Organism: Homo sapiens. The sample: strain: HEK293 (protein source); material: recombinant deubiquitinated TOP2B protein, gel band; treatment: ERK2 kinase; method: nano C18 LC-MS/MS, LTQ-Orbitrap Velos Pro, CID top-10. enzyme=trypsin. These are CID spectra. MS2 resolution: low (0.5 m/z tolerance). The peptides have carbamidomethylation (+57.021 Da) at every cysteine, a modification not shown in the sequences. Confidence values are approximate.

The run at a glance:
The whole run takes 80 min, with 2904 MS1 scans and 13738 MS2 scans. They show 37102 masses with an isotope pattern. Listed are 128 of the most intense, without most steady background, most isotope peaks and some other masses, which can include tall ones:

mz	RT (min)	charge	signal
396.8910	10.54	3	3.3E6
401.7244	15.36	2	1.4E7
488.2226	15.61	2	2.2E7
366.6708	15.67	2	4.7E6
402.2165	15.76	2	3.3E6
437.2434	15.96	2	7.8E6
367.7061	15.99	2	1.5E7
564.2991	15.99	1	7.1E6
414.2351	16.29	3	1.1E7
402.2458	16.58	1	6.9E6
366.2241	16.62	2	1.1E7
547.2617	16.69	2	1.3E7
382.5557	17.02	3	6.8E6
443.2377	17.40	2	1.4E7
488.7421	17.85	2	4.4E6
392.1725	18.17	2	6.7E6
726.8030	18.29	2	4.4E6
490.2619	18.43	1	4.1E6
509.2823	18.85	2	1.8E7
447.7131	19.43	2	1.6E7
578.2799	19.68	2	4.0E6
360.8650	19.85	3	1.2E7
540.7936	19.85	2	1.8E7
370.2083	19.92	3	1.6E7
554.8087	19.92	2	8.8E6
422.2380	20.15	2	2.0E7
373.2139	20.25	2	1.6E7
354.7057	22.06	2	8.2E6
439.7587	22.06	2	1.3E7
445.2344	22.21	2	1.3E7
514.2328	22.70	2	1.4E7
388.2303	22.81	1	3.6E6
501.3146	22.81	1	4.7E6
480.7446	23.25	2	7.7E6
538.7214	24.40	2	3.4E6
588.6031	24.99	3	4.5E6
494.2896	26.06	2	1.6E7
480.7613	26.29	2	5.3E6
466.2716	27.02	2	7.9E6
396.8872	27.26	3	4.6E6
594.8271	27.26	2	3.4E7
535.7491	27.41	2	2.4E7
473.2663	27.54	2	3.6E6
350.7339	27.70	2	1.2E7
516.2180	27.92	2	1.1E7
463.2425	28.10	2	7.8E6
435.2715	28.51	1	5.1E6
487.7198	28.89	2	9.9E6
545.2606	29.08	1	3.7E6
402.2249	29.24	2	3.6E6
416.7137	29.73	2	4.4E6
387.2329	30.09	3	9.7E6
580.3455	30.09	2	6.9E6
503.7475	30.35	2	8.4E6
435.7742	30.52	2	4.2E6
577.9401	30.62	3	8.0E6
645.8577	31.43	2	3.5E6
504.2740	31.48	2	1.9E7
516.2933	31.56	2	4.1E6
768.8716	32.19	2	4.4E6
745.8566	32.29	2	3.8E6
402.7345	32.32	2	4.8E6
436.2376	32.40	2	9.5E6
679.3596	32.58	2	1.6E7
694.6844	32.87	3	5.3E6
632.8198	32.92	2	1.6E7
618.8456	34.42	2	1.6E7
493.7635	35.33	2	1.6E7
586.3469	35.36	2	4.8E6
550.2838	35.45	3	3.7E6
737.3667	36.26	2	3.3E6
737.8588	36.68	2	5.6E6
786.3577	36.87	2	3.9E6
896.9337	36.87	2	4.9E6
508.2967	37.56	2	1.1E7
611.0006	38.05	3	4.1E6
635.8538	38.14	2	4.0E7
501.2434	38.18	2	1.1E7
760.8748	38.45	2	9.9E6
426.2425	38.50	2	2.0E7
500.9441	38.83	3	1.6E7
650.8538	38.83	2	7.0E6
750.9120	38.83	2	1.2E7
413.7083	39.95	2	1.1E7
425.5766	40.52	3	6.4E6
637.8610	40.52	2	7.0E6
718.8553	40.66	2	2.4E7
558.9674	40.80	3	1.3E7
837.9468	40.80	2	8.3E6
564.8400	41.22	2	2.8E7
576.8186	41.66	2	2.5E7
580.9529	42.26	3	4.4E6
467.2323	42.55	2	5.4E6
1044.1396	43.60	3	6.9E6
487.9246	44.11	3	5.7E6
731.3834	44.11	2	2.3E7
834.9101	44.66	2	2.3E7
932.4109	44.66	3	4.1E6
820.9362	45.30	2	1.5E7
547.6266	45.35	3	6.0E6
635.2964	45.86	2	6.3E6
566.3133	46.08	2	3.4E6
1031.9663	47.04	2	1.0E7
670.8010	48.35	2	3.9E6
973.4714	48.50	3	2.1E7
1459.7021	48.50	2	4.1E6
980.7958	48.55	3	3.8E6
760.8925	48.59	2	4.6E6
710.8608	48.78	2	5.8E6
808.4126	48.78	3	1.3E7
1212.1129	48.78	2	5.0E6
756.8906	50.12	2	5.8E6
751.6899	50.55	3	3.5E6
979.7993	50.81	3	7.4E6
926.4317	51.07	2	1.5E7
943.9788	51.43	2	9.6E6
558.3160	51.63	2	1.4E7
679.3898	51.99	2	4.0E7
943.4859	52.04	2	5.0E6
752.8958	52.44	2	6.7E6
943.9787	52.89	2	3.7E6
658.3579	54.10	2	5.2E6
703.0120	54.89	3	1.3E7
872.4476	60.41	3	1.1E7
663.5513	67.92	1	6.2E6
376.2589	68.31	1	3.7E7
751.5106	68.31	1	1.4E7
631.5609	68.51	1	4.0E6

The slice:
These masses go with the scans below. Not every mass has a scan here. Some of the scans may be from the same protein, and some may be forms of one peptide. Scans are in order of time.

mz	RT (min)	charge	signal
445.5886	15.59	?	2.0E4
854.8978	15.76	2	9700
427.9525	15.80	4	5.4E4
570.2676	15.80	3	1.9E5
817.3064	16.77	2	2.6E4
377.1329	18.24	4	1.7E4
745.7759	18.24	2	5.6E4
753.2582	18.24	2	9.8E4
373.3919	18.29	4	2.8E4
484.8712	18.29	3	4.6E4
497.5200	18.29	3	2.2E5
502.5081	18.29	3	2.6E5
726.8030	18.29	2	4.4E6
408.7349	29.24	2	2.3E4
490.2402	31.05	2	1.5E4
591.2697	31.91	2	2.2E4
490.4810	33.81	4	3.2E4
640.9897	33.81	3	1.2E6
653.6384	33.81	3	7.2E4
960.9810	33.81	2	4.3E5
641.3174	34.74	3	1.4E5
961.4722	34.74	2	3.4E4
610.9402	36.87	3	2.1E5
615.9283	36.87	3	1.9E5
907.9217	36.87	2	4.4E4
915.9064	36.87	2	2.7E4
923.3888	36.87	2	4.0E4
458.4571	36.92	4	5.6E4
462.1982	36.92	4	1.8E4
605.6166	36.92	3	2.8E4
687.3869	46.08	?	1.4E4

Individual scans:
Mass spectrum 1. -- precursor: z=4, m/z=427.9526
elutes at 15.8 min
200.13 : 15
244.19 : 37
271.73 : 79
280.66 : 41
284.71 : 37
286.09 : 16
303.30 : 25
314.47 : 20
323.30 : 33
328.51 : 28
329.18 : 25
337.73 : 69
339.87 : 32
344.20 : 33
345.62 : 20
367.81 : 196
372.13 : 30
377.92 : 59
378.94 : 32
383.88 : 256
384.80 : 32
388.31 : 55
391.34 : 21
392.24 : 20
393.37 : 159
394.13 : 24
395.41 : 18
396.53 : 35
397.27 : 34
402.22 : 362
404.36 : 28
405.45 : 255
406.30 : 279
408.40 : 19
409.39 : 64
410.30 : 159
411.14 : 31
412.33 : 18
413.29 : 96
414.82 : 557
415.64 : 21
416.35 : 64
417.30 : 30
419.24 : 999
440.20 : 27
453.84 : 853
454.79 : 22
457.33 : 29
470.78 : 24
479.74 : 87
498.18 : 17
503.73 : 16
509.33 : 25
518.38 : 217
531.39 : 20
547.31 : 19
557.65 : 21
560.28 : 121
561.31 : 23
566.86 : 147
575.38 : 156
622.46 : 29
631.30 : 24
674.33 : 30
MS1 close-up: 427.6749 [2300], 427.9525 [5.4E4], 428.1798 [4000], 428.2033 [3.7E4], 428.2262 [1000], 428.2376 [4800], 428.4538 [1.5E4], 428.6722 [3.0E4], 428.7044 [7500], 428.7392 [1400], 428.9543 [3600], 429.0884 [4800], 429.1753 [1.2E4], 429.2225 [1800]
What it could be: {"KASGSENEGDYNPGRK": "almost certain, 99%"}
Protein: DNA topoisomerase 2-beta (TOP2B, Q02880)
Peak labels: 303.30 = y2; 344.20 = b4; 367.81 = y6++; 383.88 = y10+++; 393.37 = b8-H2O++; 402.22 = b8++; 413.29 = b5-H2O; 453.84 = y8++; 457.33 = y4; 518.38 = y9++; 560.28 = b6; 561.31 = b6 isotope; 575.38 = y10++; 674.33 = b7

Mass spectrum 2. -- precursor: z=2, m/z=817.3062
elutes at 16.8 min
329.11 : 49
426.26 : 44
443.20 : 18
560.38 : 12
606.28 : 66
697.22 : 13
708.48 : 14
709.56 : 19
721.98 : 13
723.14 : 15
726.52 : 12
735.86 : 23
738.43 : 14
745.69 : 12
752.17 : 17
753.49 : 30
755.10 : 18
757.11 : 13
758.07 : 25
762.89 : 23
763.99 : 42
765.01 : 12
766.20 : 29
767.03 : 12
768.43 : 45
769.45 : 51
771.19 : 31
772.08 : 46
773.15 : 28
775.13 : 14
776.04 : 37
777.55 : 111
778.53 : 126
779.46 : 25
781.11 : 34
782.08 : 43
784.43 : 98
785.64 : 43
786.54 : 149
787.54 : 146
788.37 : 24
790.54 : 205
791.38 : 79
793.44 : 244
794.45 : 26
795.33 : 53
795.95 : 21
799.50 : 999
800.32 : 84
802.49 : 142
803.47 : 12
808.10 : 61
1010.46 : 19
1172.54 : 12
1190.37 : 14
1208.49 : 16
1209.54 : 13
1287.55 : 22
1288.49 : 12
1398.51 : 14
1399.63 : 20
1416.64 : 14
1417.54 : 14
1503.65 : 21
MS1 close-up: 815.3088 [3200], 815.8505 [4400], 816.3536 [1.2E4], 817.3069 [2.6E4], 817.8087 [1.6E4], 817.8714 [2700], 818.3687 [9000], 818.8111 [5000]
What it could be: {"KASGSENEGDYNPGR with an iron(III) ion in place of three protons (+52.911 Da) (unlocalised)": "about even, 40%"}
Protein: DNA topoisomerase 2-beta (TOP2B, Q02880), if the peptide is right
Peak labels: 329.11 = y3; 426.26 = y4-NH3; 606.28 = y5; 753.49 = y14++; 778.53 = y7; 779.46 = y7 isotope; 1287.55 = b12-H2O

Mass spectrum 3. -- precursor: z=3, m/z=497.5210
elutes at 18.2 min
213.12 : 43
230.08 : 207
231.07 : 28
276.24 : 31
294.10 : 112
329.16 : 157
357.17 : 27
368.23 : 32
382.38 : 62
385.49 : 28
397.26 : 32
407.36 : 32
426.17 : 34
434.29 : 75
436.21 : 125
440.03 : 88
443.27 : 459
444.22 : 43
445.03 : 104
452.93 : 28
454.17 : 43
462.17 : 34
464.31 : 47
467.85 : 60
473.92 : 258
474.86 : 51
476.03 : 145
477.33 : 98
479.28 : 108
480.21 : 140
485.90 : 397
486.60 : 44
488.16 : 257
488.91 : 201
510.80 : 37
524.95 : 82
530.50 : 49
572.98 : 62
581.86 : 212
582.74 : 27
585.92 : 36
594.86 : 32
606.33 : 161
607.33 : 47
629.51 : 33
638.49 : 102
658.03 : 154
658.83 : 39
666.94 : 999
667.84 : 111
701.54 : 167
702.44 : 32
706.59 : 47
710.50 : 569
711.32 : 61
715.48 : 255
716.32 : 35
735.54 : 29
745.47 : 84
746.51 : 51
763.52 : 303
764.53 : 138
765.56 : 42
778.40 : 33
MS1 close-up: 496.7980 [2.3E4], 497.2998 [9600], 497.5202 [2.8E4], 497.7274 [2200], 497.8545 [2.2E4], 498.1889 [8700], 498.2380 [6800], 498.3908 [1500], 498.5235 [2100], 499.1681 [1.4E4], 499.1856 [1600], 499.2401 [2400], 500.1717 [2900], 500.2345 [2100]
What it could be: {"ASGSENEGDYNPGR, carrying a calcium ion in place of two protons (+37.947 Da) at an undetermined site": "highly likely, 90%"}
Protein: DNA topoisomerase 2-beta (TOP2B, Q02880)
Peak labels: 329.16 = y3; 443.27 = y4; 444.22 = y4 isotope; 524.95 = b10++; 581.86 = b11++; 594.86 = y10++; 606.33 = y5; 607.33 = y5 isotope; 638.49 = y11++; 666.94 = y12++; 710.50 = y13++; 778.40 = y7

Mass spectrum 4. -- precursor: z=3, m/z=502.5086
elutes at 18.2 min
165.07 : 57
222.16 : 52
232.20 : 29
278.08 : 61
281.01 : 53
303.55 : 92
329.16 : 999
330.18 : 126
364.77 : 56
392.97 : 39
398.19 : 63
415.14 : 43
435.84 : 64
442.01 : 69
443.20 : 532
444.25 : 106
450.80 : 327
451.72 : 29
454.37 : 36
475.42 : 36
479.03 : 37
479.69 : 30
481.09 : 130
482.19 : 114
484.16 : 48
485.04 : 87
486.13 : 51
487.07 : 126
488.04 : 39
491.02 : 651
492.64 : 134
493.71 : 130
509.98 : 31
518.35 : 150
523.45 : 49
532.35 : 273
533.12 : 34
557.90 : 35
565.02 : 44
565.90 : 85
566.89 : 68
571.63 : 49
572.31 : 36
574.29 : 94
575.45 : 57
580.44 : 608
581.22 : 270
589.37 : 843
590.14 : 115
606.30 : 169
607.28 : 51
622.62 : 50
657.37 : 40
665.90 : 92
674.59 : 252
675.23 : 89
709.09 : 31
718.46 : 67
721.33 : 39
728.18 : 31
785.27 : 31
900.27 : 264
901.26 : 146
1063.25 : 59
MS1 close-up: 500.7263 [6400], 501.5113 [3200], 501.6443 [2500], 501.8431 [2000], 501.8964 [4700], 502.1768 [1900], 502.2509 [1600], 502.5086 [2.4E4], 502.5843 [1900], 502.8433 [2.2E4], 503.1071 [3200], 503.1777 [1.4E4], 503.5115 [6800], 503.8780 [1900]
What it could be: unidentified

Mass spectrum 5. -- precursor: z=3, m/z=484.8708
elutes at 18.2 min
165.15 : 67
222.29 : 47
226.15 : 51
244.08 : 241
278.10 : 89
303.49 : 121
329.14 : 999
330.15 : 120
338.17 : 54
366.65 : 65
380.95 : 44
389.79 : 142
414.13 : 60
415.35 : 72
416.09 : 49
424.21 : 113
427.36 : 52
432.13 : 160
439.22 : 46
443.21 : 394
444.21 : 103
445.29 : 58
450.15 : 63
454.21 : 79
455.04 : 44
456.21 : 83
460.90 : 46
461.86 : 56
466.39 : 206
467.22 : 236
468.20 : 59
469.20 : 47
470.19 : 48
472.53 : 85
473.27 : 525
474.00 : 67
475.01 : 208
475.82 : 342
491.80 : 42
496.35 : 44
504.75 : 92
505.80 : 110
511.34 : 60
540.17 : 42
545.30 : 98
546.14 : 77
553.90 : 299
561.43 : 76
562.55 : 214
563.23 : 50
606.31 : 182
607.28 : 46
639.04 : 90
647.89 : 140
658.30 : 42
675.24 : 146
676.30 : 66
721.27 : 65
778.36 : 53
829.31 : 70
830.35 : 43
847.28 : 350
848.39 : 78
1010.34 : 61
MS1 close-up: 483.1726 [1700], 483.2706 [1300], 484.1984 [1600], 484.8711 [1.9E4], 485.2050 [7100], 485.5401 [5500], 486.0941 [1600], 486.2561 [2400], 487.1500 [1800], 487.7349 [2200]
Relative to scan 3, the neutral mass is about 37.95 Da lighter. Shared peaks include that scan's y3, y4, y5 and y7. Shifted by that mass, divided by the ion's charge: scan 3's b10++ to 505.80, b11++ to 562.55, y12++ to 647.89.
What it could be: {"ASGSENEGDYNPGR": "almost certain, 99%"}
Protein: DNA topoisomerase 2-beta (TOP2B, Q02880)
Peak labels: 165.15 = y3++; 329.14 = y3; 338.17 = b7++; 366.65 = b8++; 389.79 = y7++; 414.13 = b5-H2O; 424.21 = b9++; 432.13 = b5; 443.21 = y4; 444.21 = y4 isotope; 454.21 = y8++; 505.80 = b10++; 511.34 = y9++; 553.90 = b11-H2O++; 562.55 = b11++; 606.31 = y5; 607.28 = y5 isotope; 647.89 = y12++; 675.24 = b7; 676.30 = b7 isotope; 721.27 = y6; 778.36 = y7; 829.31 = b9-H2O; 830.35 = b9-H2O isotope; 847.28 = b9; 848.39 = b9 isotope; 1010.34 = b10

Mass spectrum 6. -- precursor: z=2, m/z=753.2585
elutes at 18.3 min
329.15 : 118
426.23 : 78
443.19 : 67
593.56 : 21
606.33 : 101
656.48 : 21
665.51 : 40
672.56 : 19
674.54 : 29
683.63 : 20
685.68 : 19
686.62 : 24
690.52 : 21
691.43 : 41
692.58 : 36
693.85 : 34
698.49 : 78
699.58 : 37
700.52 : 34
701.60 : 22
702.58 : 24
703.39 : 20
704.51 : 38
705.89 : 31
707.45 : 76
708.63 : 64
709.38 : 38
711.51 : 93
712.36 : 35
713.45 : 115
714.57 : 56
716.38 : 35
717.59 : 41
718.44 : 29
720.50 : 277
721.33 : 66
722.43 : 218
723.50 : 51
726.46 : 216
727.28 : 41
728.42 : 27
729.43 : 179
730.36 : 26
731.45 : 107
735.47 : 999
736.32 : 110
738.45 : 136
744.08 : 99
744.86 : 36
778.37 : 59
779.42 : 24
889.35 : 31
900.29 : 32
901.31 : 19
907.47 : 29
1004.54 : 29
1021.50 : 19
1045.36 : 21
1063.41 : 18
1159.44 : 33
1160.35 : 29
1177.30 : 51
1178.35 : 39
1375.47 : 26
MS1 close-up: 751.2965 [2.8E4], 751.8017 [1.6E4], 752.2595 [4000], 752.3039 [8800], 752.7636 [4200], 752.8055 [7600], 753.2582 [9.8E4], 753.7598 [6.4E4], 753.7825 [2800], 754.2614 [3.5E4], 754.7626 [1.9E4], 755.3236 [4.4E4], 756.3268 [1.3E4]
Compared with scan 5, this peptide measures about 52.91 Da heavier. Shared peaks include scan 5's y3, y4, y5, y6 and y7. Shifted by that mass: scan 5's b9 to 900.29, b10 to 1063.41.
What it could be: {"ASGSENEGDYNPGR with an iron(III) ion in place of three protons (+52.911 Da); the site is not settled": "highly likely, 90%"}
Protein: DNA topoisomerase 2-beta (TOP2B, Q02880)
Peak labels: 329.15 = y3; 426.23 = y4-NH3; 443.19 = y4; 606.33 = y5; 721.33 = y6; 744.08 = p-H2O++; 778.37 = y7; 779.42 = y7 isotope; 889.35 = y8-H2O; 900.29 = b9; 901.31 = b9 isotope; 907.47 = y8; 1045.36 = b10-H2O; 1063.41 = b10; 1159.44 = b11-H2O; 1177.30 = b11; 1178.35 = b11 isotope

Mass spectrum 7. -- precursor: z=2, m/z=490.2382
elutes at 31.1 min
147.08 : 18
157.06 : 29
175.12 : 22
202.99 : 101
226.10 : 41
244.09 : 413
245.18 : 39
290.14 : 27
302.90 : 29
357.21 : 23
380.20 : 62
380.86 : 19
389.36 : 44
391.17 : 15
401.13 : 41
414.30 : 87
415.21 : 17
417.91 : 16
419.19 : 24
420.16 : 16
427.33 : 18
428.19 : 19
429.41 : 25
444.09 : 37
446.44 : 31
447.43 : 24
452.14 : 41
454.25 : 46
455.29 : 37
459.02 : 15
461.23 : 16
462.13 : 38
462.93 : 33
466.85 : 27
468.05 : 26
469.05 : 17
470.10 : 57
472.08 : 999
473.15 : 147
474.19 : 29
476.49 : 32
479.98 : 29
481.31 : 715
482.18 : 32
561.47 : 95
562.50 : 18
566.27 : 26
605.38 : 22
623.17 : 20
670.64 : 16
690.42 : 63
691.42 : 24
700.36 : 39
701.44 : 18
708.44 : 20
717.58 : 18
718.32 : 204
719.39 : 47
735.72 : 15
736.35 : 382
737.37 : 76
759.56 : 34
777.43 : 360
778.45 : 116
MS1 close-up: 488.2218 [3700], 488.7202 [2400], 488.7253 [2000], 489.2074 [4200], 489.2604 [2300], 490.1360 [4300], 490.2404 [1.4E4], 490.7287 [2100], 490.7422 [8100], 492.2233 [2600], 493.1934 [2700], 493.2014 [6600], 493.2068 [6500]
What it could be: {"SDSEFGIPK": "almost certain, 99%"}
Protein: DNA topoisomerase 2-beta (TOP2B, Q02880)
Peak labels: 175.12 = a2; 202.99 = b2; 244.09 = y2; 290.14 = b3; 357.21 = y3; 401.13 = b4-H2O; 414.30 = y4; 415.21 = y4 isotope; 419.19 = b4; 481.31 = p-H2O++; 561.47 = y5; 562.50 = y5 isotope; 566.27 = b5; 623.17 = b6; 690.42 = y6; 691.42 = y6 isotope; 718.32 = b7-H2O; 719.39 = b7-H2O isotope; 736.35 = b7; 737.37 = b7 isotope; 777.43 = y7; 778.45 = y7 isotope

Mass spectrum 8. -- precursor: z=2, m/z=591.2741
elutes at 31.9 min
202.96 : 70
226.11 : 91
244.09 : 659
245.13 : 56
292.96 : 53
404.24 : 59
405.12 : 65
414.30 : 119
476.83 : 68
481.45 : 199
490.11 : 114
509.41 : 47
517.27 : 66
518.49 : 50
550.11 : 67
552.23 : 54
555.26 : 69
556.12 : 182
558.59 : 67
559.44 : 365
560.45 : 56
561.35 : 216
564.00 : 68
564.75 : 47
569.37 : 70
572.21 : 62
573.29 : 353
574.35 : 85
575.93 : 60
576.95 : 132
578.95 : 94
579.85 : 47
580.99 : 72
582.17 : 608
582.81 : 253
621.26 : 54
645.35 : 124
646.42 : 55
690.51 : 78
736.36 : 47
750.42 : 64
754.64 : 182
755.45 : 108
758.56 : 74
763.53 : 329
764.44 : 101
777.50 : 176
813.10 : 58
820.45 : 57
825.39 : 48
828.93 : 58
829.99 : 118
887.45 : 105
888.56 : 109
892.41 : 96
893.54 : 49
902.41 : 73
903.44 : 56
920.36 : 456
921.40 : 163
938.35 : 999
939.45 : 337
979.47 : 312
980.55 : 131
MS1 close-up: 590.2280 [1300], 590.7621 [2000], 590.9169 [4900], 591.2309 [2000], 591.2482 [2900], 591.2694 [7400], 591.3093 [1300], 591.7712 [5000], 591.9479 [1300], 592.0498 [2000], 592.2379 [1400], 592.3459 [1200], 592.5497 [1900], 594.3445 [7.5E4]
Compared with scan 7, the neutral mass is about 202.07 Da heavier. Recurring here: that scan's b2, y2, y4, y5, y6 and y7. Moved by the same mass: that scan's b4 to 621.26 (b6 here), b6 to 825.39 (b8 here), b7 to 938.35 (b9 here).
What it could be: {"SDSDSEFGIPK": "highly likely, 90%"}
Protein: DNA topoisomerase 2-beta (TOP2B, Q02880)
Peak labels: 202.96 = b2; 226.11 = y2-H2O; 244.09 = y2; 405.12 = b4; 414.30 = y4; 481.45 = y9-H2O++; 561.35 = y5; 582.17 = p-H2O++; 621.26 = b6; 690.51 = y6; 777.50 = y7; 825.39 = b8; 892.41 = y8; 893.54 = y8 isotope; 920.36 = b9-H2O; 921.40 = b9-H2O isotope; 938.35 = b9; 939.45 = b9 isotope; 979.47 = y9; 980.55 = y9 isotope

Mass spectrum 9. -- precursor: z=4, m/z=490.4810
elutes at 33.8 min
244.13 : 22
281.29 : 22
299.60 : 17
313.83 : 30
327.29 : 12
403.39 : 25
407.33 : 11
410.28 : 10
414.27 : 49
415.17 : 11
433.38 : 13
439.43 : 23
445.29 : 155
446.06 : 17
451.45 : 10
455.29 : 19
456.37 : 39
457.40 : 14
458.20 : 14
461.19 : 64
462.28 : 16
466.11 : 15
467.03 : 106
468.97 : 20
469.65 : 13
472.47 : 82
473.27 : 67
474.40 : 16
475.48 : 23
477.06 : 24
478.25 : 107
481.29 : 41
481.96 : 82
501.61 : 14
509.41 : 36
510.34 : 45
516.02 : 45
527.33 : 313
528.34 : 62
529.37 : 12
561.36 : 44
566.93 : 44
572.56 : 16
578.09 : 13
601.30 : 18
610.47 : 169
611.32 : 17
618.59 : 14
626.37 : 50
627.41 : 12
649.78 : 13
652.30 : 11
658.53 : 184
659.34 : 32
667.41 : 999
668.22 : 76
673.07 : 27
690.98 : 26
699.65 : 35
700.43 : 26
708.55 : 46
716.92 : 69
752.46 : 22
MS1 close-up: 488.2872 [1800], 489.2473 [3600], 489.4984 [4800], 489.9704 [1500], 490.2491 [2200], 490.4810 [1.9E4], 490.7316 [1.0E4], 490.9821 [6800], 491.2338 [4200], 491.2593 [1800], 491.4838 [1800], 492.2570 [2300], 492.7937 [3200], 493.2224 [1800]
What it could be: {"KVVEAVNSDSDSEFGIPK and a calcium ion in place of two protons (+37.947 Da), position not fixed by the fragments": "highly likely, 90%"}
Protein: DNA topoisomerase 2-beta (TOP2B, Q02880)
Peak labels: 244.13 = y2; 456.37 = b4; 457.40 = b4 isotope; 510.34 = b5-NH3; 527.33 = b5; 528.34 = b5 isotope; 561.36 = y5; 566.93 = y10++; 610.47 = y11++; 626.37 = b6; 627.41 = b6 isotope; 658.53 = y12-H2O++; 667.41 = y12++; 716.92 = y13++; 752.46 = y14++

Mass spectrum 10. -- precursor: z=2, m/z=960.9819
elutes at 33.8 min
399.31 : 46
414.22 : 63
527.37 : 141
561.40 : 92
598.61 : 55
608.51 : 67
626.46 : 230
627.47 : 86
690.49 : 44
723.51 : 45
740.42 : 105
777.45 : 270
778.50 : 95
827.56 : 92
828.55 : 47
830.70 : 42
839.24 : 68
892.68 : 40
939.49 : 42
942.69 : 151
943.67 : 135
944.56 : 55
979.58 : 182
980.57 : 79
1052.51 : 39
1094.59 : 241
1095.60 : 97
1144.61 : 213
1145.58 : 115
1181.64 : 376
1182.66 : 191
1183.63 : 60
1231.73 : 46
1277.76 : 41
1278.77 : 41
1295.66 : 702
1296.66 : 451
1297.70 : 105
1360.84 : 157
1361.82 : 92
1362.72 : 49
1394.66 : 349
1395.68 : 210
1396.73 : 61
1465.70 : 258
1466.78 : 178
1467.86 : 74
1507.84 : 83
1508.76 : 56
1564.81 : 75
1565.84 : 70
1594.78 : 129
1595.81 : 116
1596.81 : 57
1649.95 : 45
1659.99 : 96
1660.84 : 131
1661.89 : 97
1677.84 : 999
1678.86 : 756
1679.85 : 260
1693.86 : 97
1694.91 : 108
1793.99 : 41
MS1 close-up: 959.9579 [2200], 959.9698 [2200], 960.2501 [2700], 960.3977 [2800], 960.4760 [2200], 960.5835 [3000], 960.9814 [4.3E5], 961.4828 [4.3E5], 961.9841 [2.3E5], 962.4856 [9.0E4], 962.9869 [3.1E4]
Against scan 9, the neutral mass is about 37.95 Da lighter. The peaks in common include that scan's b5, b6 and y5.
What it could be: {"KVVEAVNSDSDSEFGIPK": "almost certain, 99%"}
Protein: DNA topoisomerase 2-beta (TOP2B, Q02880)
Peak labels: 414.22 = y4; 527.37 = b5; 561.40 = y5; 608.51 = b6-H2O; 626.46 = b6; 627.47 = b6 isotope; 690.49 = y6; 723.51 = b7-NH3; 740.42 = b7; 777.45 = y7; 778.50 = y7 isotope; 827.56 = b8; 828.55 = b8 isotope; 892.68 = y8; 942.69 = b9; 979.58 = y9; 980.57 = y9 isotope; 1094.59 = y10; 1095.60 = y10 isotope; 1144.61 = b11; 1145.58 = b11 isotope; 1181.64 = y11; 1182.66 = y11 isotope; 1231.73 = b12; 1277.76 = y12-H2O; 1295.66 = y12; 1296.66 = y12 isotope; 1360.84 = b13; 1361.82 = b13 isotope; 1394.66 = y13; 1395.68 = y13 isotope; 1465.70 = y14; 1466.78 = y14 isotope; 1507.84 = b14; 1508.76 = b14 isotope; 1564.81 = b15; 1565.84 = b15 isotope; 1594.78 = y15; 1595.81 = y15 isotope; 1649.95 = a16; 1659.99 = b16-H2O; 1660.84 = b16-NH3; 1661.89 = b16-NH3 isotope; 1677.84 = b16; 1678.86 = b16 isotope; 1693.86 = y16; 1694.91 = y16 isotope

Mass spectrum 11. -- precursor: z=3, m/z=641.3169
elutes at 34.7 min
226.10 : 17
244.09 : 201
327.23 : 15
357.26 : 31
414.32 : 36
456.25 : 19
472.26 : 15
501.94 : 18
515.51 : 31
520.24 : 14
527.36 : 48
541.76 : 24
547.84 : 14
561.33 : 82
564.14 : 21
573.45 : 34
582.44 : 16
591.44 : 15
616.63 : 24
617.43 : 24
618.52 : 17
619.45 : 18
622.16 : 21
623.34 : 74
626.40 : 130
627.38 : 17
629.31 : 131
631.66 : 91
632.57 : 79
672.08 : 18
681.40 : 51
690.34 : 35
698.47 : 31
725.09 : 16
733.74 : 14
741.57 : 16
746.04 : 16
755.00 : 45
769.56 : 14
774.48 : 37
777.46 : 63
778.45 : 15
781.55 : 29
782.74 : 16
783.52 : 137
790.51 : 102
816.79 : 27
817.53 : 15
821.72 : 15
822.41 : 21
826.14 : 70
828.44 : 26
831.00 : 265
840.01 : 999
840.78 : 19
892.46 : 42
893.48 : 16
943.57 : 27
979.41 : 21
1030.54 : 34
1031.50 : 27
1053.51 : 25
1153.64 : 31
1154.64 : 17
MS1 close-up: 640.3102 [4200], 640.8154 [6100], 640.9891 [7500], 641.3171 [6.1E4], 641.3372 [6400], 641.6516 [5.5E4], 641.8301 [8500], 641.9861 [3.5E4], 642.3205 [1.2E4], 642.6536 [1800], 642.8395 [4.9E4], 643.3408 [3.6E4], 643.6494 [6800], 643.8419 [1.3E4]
Against scan 10, the neutral mass is about 0.98 Da heavier. Recurring here: that scan's b5, b6, y4, y5, y6, y7, y8 and y9.
What it could be: {"KVVEAVN[Deamidated]SDSDSEFGIPK": "almost certain, 98%"}
Protein: DNA topoisomerase 2-beta (TOP2B, Q02880)
Peak labels: 244.09 = y2; 357.26 = y3; 414.32 = y4; 527.36 = b5; 561.33 = y5; 573.45 = b11++; 626.40 = b6; 627.38 = b6 isotope; 681.40 = b13++; 690.34 = y6; 698.47 = y13++; 755.00 = b14++; 774.48 = b15-H2O++; 777.46 = y7; 778.45 = y7 isotope; 783.52 = b15++; 828.44 = b8; 831.00 = b16-H2O++; 840.01 = b16++; 892.46 = y8; 893.48 = y8 isotope; 943.57 = b9; 979.41 = y9; 1030.54 = b10; 1031.50 = b10 isotope

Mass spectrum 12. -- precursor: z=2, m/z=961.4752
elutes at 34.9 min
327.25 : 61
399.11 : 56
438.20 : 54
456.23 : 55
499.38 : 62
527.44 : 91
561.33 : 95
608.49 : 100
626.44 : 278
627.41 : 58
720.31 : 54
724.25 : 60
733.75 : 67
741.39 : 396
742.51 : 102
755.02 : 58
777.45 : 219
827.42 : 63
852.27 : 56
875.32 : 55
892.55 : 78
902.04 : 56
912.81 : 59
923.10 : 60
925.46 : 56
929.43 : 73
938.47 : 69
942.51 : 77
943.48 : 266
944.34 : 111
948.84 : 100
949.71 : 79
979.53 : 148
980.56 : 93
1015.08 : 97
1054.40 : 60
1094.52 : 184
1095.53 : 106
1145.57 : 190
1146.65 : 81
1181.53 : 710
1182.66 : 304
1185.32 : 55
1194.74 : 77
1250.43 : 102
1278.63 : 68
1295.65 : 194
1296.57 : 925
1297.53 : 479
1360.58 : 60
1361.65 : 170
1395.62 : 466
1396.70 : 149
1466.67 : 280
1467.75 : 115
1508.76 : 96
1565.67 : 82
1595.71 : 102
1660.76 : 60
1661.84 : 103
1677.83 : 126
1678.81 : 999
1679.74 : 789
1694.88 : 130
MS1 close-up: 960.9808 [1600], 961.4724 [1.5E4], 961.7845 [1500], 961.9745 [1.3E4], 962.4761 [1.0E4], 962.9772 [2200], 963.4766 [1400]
The same neutral mass as scan 11, in a different charge state and at about the same time. The peaks in common include scan 11's b5, b6, b9, b14++, y5, y7, y8 and y9.
What it could be: {"KVVEAVN[Deamidated]SDSDSEFGIPK": "almost certain, 99%"}
Protein: DNA topoisomerase 2-beta (TOP2B, Q02880)
Peak labels: 327.25 = b3; 438.20 = b4-H2O; 456.23 = b4; 499.38 = a5; 527.44 = b5; 561.33 = y5; 608.49 = b6-H2O; 626.44 = b6; 627.41 = b6 isotope; 741.39 = b7; 742.51 = b7 isotope; 755.02 = b14++; 777.45 = y7; 892.55 = y8; 925.46 = b9-H2O; 943.48 = b9; 944.34 = b9 isotope; 979.53 = y9; 980.56 = y9 isotope; 1094.52 = y10; 1095.53 = y10 isotope; 1145.57 = b11; 1146.65 = b11 isotope; 1181.53 = y11; 1182.66 = y11 isotope; 1278.63 = y12-H2O; 1296.57 = y12; 1297.53 = y12 isotope; 1361.65 = b13; 1395.62 = y13; 1396.70 = y13 isotope; 1466.67 = y14; 1467.75 = y14 isotope; 1508.76 = b14; 1565.67 = b15; 1595.71 = y15; 1660.76 = b16-H2O; 1661.84 = b16-NH3; 1677.83 = y16-NH3; 1678.81 = b16; 1679.74 = b16 isotope; 1694.88 = y16

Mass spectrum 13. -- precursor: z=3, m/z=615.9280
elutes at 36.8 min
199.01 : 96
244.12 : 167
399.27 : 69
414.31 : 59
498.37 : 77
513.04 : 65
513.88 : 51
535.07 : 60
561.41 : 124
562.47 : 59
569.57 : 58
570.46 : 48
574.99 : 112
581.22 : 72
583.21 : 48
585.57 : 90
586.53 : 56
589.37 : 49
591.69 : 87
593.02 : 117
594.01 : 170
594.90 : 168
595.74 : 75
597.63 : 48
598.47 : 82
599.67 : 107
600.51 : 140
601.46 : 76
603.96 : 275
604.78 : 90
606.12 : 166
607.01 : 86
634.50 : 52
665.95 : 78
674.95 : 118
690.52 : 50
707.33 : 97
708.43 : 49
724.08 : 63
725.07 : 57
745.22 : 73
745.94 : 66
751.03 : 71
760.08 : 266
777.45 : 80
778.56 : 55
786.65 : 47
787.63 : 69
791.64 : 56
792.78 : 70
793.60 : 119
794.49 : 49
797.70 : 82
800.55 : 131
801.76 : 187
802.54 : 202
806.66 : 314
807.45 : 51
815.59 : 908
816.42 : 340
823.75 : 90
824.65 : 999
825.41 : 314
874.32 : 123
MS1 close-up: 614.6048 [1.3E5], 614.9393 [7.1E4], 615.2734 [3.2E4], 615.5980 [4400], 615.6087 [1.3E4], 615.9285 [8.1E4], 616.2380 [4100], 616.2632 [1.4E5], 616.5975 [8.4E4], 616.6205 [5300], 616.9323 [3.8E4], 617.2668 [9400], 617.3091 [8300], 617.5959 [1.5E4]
Against scan 10, the neutral mass is about 75.19 Da lighter. Shared peaks include scan 10's y4, y5, y6 and y7.
What it could be: {"VVEAVNSDSDSEFGIPK plus an iron(III) ion in place of three protons (+52.911 Da), site not determined": "highly likely, 90%"}
Protein: DNA topoisomerase 2-beta (TOP2B, Q02880)
Peak labels: 199.01 = b2; 244.12 = y2; 399.27 = b4; 414.31 = y4; 498.37 = b5; 561.41 = y5; 562.47 = y5 isotope; 674.95 = y12++; 690.52 = y6; 745.22 = b14++; 760.08 = y14++; 777.45 = y7; 801.76 = b15++; 824.65 = y15++; 874.32 = y16++ or y8-H2O

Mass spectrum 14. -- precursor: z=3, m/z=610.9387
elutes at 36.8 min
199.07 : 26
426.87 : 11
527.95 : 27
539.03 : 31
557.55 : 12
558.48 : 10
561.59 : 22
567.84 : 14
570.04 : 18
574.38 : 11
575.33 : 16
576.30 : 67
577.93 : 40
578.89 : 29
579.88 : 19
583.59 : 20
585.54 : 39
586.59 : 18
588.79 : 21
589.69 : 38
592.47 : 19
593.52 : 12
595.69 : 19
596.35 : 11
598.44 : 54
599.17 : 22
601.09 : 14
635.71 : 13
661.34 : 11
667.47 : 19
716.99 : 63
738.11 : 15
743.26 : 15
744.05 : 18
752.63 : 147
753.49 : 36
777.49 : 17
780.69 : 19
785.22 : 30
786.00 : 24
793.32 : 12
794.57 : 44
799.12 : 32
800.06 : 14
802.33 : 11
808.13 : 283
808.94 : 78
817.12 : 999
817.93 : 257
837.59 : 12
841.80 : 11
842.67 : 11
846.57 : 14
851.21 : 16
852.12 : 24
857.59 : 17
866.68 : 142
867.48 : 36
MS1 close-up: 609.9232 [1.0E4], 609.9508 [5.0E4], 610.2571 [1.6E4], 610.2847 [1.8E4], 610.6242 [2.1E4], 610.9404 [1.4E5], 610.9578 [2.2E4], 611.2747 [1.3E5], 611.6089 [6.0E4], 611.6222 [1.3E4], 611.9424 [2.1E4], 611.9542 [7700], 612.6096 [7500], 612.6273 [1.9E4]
Compared with scan 13, this peptide measures about 14.97 Da lighter. Recurring here: scan 13's b2. Shifted by that mass, divided by the ion's charge: that scan's b15++ to 794.57, y14++ to 752.63, y15++ to 817.12.
What it could be: {"VVEAVNSDSDSEFGIPK, carrying a calcium ion in place of two protons (+37.947 Da) at an undetermined site": "highly likely, 90%"}
Protein: DNA topoisomerase 2-beta (TOP2B, Q02880)
Peak labels: 199.07 = b2; 716.99 = y13++; 752.63 = y14++; 794.57 = b15++; 808.13 = y15-H2O++ or y15-NH3++; 817.12 = y15++; 852.12 = b8; 866.68 = y16++

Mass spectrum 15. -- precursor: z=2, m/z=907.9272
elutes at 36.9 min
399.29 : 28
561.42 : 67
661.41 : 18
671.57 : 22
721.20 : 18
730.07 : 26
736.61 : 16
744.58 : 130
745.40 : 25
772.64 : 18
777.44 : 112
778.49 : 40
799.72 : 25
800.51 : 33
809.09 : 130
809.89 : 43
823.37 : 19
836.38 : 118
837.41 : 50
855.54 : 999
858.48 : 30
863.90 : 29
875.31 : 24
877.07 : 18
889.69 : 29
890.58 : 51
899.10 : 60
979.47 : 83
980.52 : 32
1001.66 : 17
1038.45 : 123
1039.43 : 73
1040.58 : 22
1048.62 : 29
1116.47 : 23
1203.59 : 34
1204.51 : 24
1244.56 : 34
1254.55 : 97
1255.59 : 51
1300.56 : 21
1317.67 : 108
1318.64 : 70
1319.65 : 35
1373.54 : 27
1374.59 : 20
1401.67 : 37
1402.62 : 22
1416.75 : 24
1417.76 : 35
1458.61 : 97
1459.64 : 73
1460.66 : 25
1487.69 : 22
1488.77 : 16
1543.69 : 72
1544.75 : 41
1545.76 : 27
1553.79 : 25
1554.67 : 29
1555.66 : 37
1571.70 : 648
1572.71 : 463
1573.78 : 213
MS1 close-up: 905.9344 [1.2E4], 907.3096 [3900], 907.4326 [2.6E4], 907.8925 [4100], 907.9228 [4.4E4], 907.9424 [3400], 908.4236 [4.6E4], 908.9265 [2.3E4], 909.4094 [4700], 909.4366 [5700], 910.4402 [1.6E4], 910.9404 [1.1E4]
Compared with scan 14, this peptide measures about 15.95 Da lighter. Shifted by that mass, divided by the ion's charge: scan 14's b8 to 836.38, y14++ to 744.58, y15++ to 809.09, y16++ to 858.48.
What it could be: {"VVEAVNSDSDSEFGIPK plus a sodium ion in place of a proton (+21.982 Da), site not determined": "highly likely, 90%"}
Protein: DNA topoisomerase 2-beta (TOP2B, Q02880)
Peak labels: 399.29 = b4; 561.42 = y5; 744.58 = y14++; 777.44 = y7; 778.49 = y7 isotope; 809.09 = y15++; 836.38 = b8; 837.41 = b8 isotope; 858.48 = y16++; 899.10 = p-H2O++; 979.47 = y9; 980.52 = y9 isotope; 1038.45 = b10; 1039.43 = b10 isotope; 1116.47 = y10; 1203.59 = y11; 1204.51 = y11 isotope; 1254.55 = b12; 1255.59 = b12 isotope; 1300.56 = y12-NH3; 1317.67 = y12; 1318.64 = y12 isotope; 1401.67 = b13; 1402.62 = b13 isotope; 1416.75 = y13; 1458.61 = b14; 1459.64 = b14 isotope; 1487.69 = y14; 1488.77 = y14 isotope; 1543.69 = a15; 1553.79 = b15-H2O; 1554.67 = b15-NH3; 1571.70 = b15; 1572.71 = b15 isotope

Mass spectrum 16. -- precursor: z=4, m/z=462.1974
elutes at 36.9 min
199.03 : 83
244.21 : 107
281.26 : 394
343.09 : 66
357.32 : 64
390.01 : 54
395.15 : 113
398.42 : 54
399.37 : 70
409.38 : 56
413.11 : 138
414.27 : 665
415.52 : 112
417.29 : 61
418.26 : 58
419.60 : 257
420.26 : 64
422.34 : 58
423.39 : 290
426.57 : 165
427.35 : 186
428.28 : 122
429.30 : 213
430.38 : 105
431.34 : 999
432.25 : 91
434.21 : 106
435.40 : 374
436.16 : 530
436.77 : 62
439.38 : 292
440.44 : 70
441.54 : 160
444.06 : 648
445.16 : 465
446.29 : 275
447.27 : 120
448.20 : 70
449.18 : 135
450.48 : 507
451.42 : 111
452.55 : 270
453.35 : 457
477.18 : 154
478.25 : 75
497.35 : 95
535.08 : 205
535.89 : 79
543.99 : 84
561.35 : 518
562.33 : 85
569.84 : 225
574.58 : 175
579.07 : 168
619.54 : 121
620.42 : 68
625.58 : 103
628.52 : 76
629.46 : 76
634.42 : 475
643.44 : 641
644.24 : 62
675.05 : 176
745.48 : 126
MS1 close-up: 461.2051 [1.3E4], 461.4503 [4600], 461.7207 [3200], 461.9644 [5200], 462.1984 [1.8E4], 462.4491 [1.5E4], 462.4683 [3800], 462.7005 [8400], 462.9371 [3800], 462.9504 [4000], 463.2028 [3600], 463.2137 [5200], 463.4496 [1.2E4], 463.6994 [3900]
What it could be: {"VVEAVNSDSDSEFGIPK, carrying an iron(III) ion in place of three protons (+52.911 Da) at an undetermined site": "about even, 40%"}
Protein: DNA topoisomerase 2-beta (TOP2B, Q02880), if the peptide is right
Peak labels: 199.03 = b2; 244.21 = y2; 281.26 = y5++; 357.32 = y3; 399.37 = b4; 414.27 = y4; 434.21 = b8++; 561.35 = y5; 562.33 = y5 isotope; 569.84 = b11-H2O++; 574.58 = y10++; 579.07 = b11++; 634.42 = b12-H2O++; 643.44 = b12++; 675.05 = y12++; 745.48 = b14++

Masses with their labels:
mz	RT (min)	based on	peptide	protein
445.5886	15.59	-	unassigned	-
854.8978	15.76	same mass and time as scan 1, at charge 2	KASGSENEGDYNPGRK	TOP2B
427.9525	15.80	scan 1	KASGSENEGDYNPGRK	TOP2B
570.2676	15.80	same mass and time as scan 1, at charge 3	KASGSENEGDYNPGRK	TOP2B
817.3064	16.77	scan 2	KASGSENEGDYNPGR and an iron(III) ion in place of three protons (+52.911 Da), position not fixed by the fragments (only a guess)	TOP2B, if the peptide is right
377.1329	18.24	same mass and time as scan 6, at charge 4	ASGSENEGDYNPGR with an iron(III) ion in place of three protons (+52.911 Da); the site is not settled	TOP2B
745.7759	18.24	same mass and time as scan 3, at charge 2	ASGSENEGDYNPGR and a calcium ion in place of two protons (+37.947 Da), position not fixed by the fragments	TOP2B
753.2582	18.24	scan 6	ASGSENEGDYNPGR + an iron(III) ion in place of three protons (+52.911 Da) (site open)	TOP2B
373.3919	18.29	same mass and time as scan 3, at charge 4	ASGSENEGDYNPGR + a calcium ion in place of two protons (+37.947 Da) (site open)	TOP2B
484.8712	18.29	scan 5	ASGSENEGDYNPGR	TOP2B
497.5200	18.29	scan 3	ASGSENEGDYNPGR plus a calcium ion in place of two protons (+37.947 Da), site not determined	TOP2B
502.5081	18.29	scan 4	unassigned	-
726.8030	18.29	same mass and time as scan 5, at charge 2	ASGSENEGDYNPGR	TOP2B
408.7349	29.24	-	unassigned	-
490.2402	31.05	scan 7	SDSEFGIPK	TOP2B
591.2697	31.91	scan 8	SDSDSEFGIPK	TOP2B
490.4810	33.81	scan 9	KVVEAVNSDSDSEFGIPK + a calcium ion in place of two protons (+37.947 Da) (site open)	TOP2B
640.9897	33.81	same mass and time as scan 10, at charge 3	KVVEAVNSDSDSEFGIPK	TOP2B
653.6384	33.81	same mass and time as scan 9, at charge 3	KVVEAVNSDSDSEFGIPK and a calcium ion in place of two protons (+37.947 Da), position not fixed by the fragments	TOP2B
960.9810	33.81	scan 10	KVVEAVNSDSDSEFGIPK	TOP2B
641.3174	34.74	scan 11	KVVEAVN[Deamidated]SDSDSEFGIPK	TOP2B
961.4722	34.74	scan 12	KVVEAVN[Deamidated]SDSDSEFGIPK	TOP2B
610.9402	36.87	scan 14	VVEAVNSDSDSEFGIPK with a calcium ion in place of two protons (+37.947 Da); the site is not settled	TOP2B
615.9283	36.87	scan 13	VVEAVNSDSDSEFGIPK, carrying an iron(III) ion in place of three protons (+52.911 Da) at an undetermined site	TOP2B
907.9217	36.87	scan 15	VVEAVNSDSDSEFGIPK with a sodium ion in place of a proton (+21.982 Da) (unlocalised)	TOP2B
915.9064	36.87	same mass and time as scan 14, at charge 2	VVEAVNSDSDSEFGIPK, carrying a calcium ion in place of two protons (+37.947 Da) at an undetermined site	TOP2B
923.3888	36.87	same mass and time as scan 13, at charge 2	VVEAVNSDSDSEFGIPK plus an iron(III) ion in place of three protons (+52.911 Da), site not determined	TOP2B
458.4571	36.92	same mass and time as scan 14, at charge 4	VVEAVNSDSDSEFGIPK and a calcium ion in place of two protons (+37.947 Da), position not fixed by the fragments	TOP2B
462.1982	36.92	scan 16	VVEAVNSDSDSEFGIPK plus an iron(III) ion in place of three protons (+52.911 Da), site not determined (only a guess)	TOP2B, if the peptide is right
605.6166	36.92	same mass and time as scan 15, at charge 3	VVEAVNSDSDSEFGIPK, carrying a sodium ion in place of a proton (+21.982 Da) at an undetermined site	TOP2B
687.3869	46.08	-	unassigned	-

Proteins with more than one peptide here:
- Scans 1, 3, 5, 6, 7, 8, 9, 10, 11, 12, 13, 14 and 15: 6 peptides of DNA topoisomerase 2-beta (TOP2B, Q02880). These scans cover residues 1515-1532 and 1548-1563 of its 1626 residues. Scans 2 and 16 may belong here too.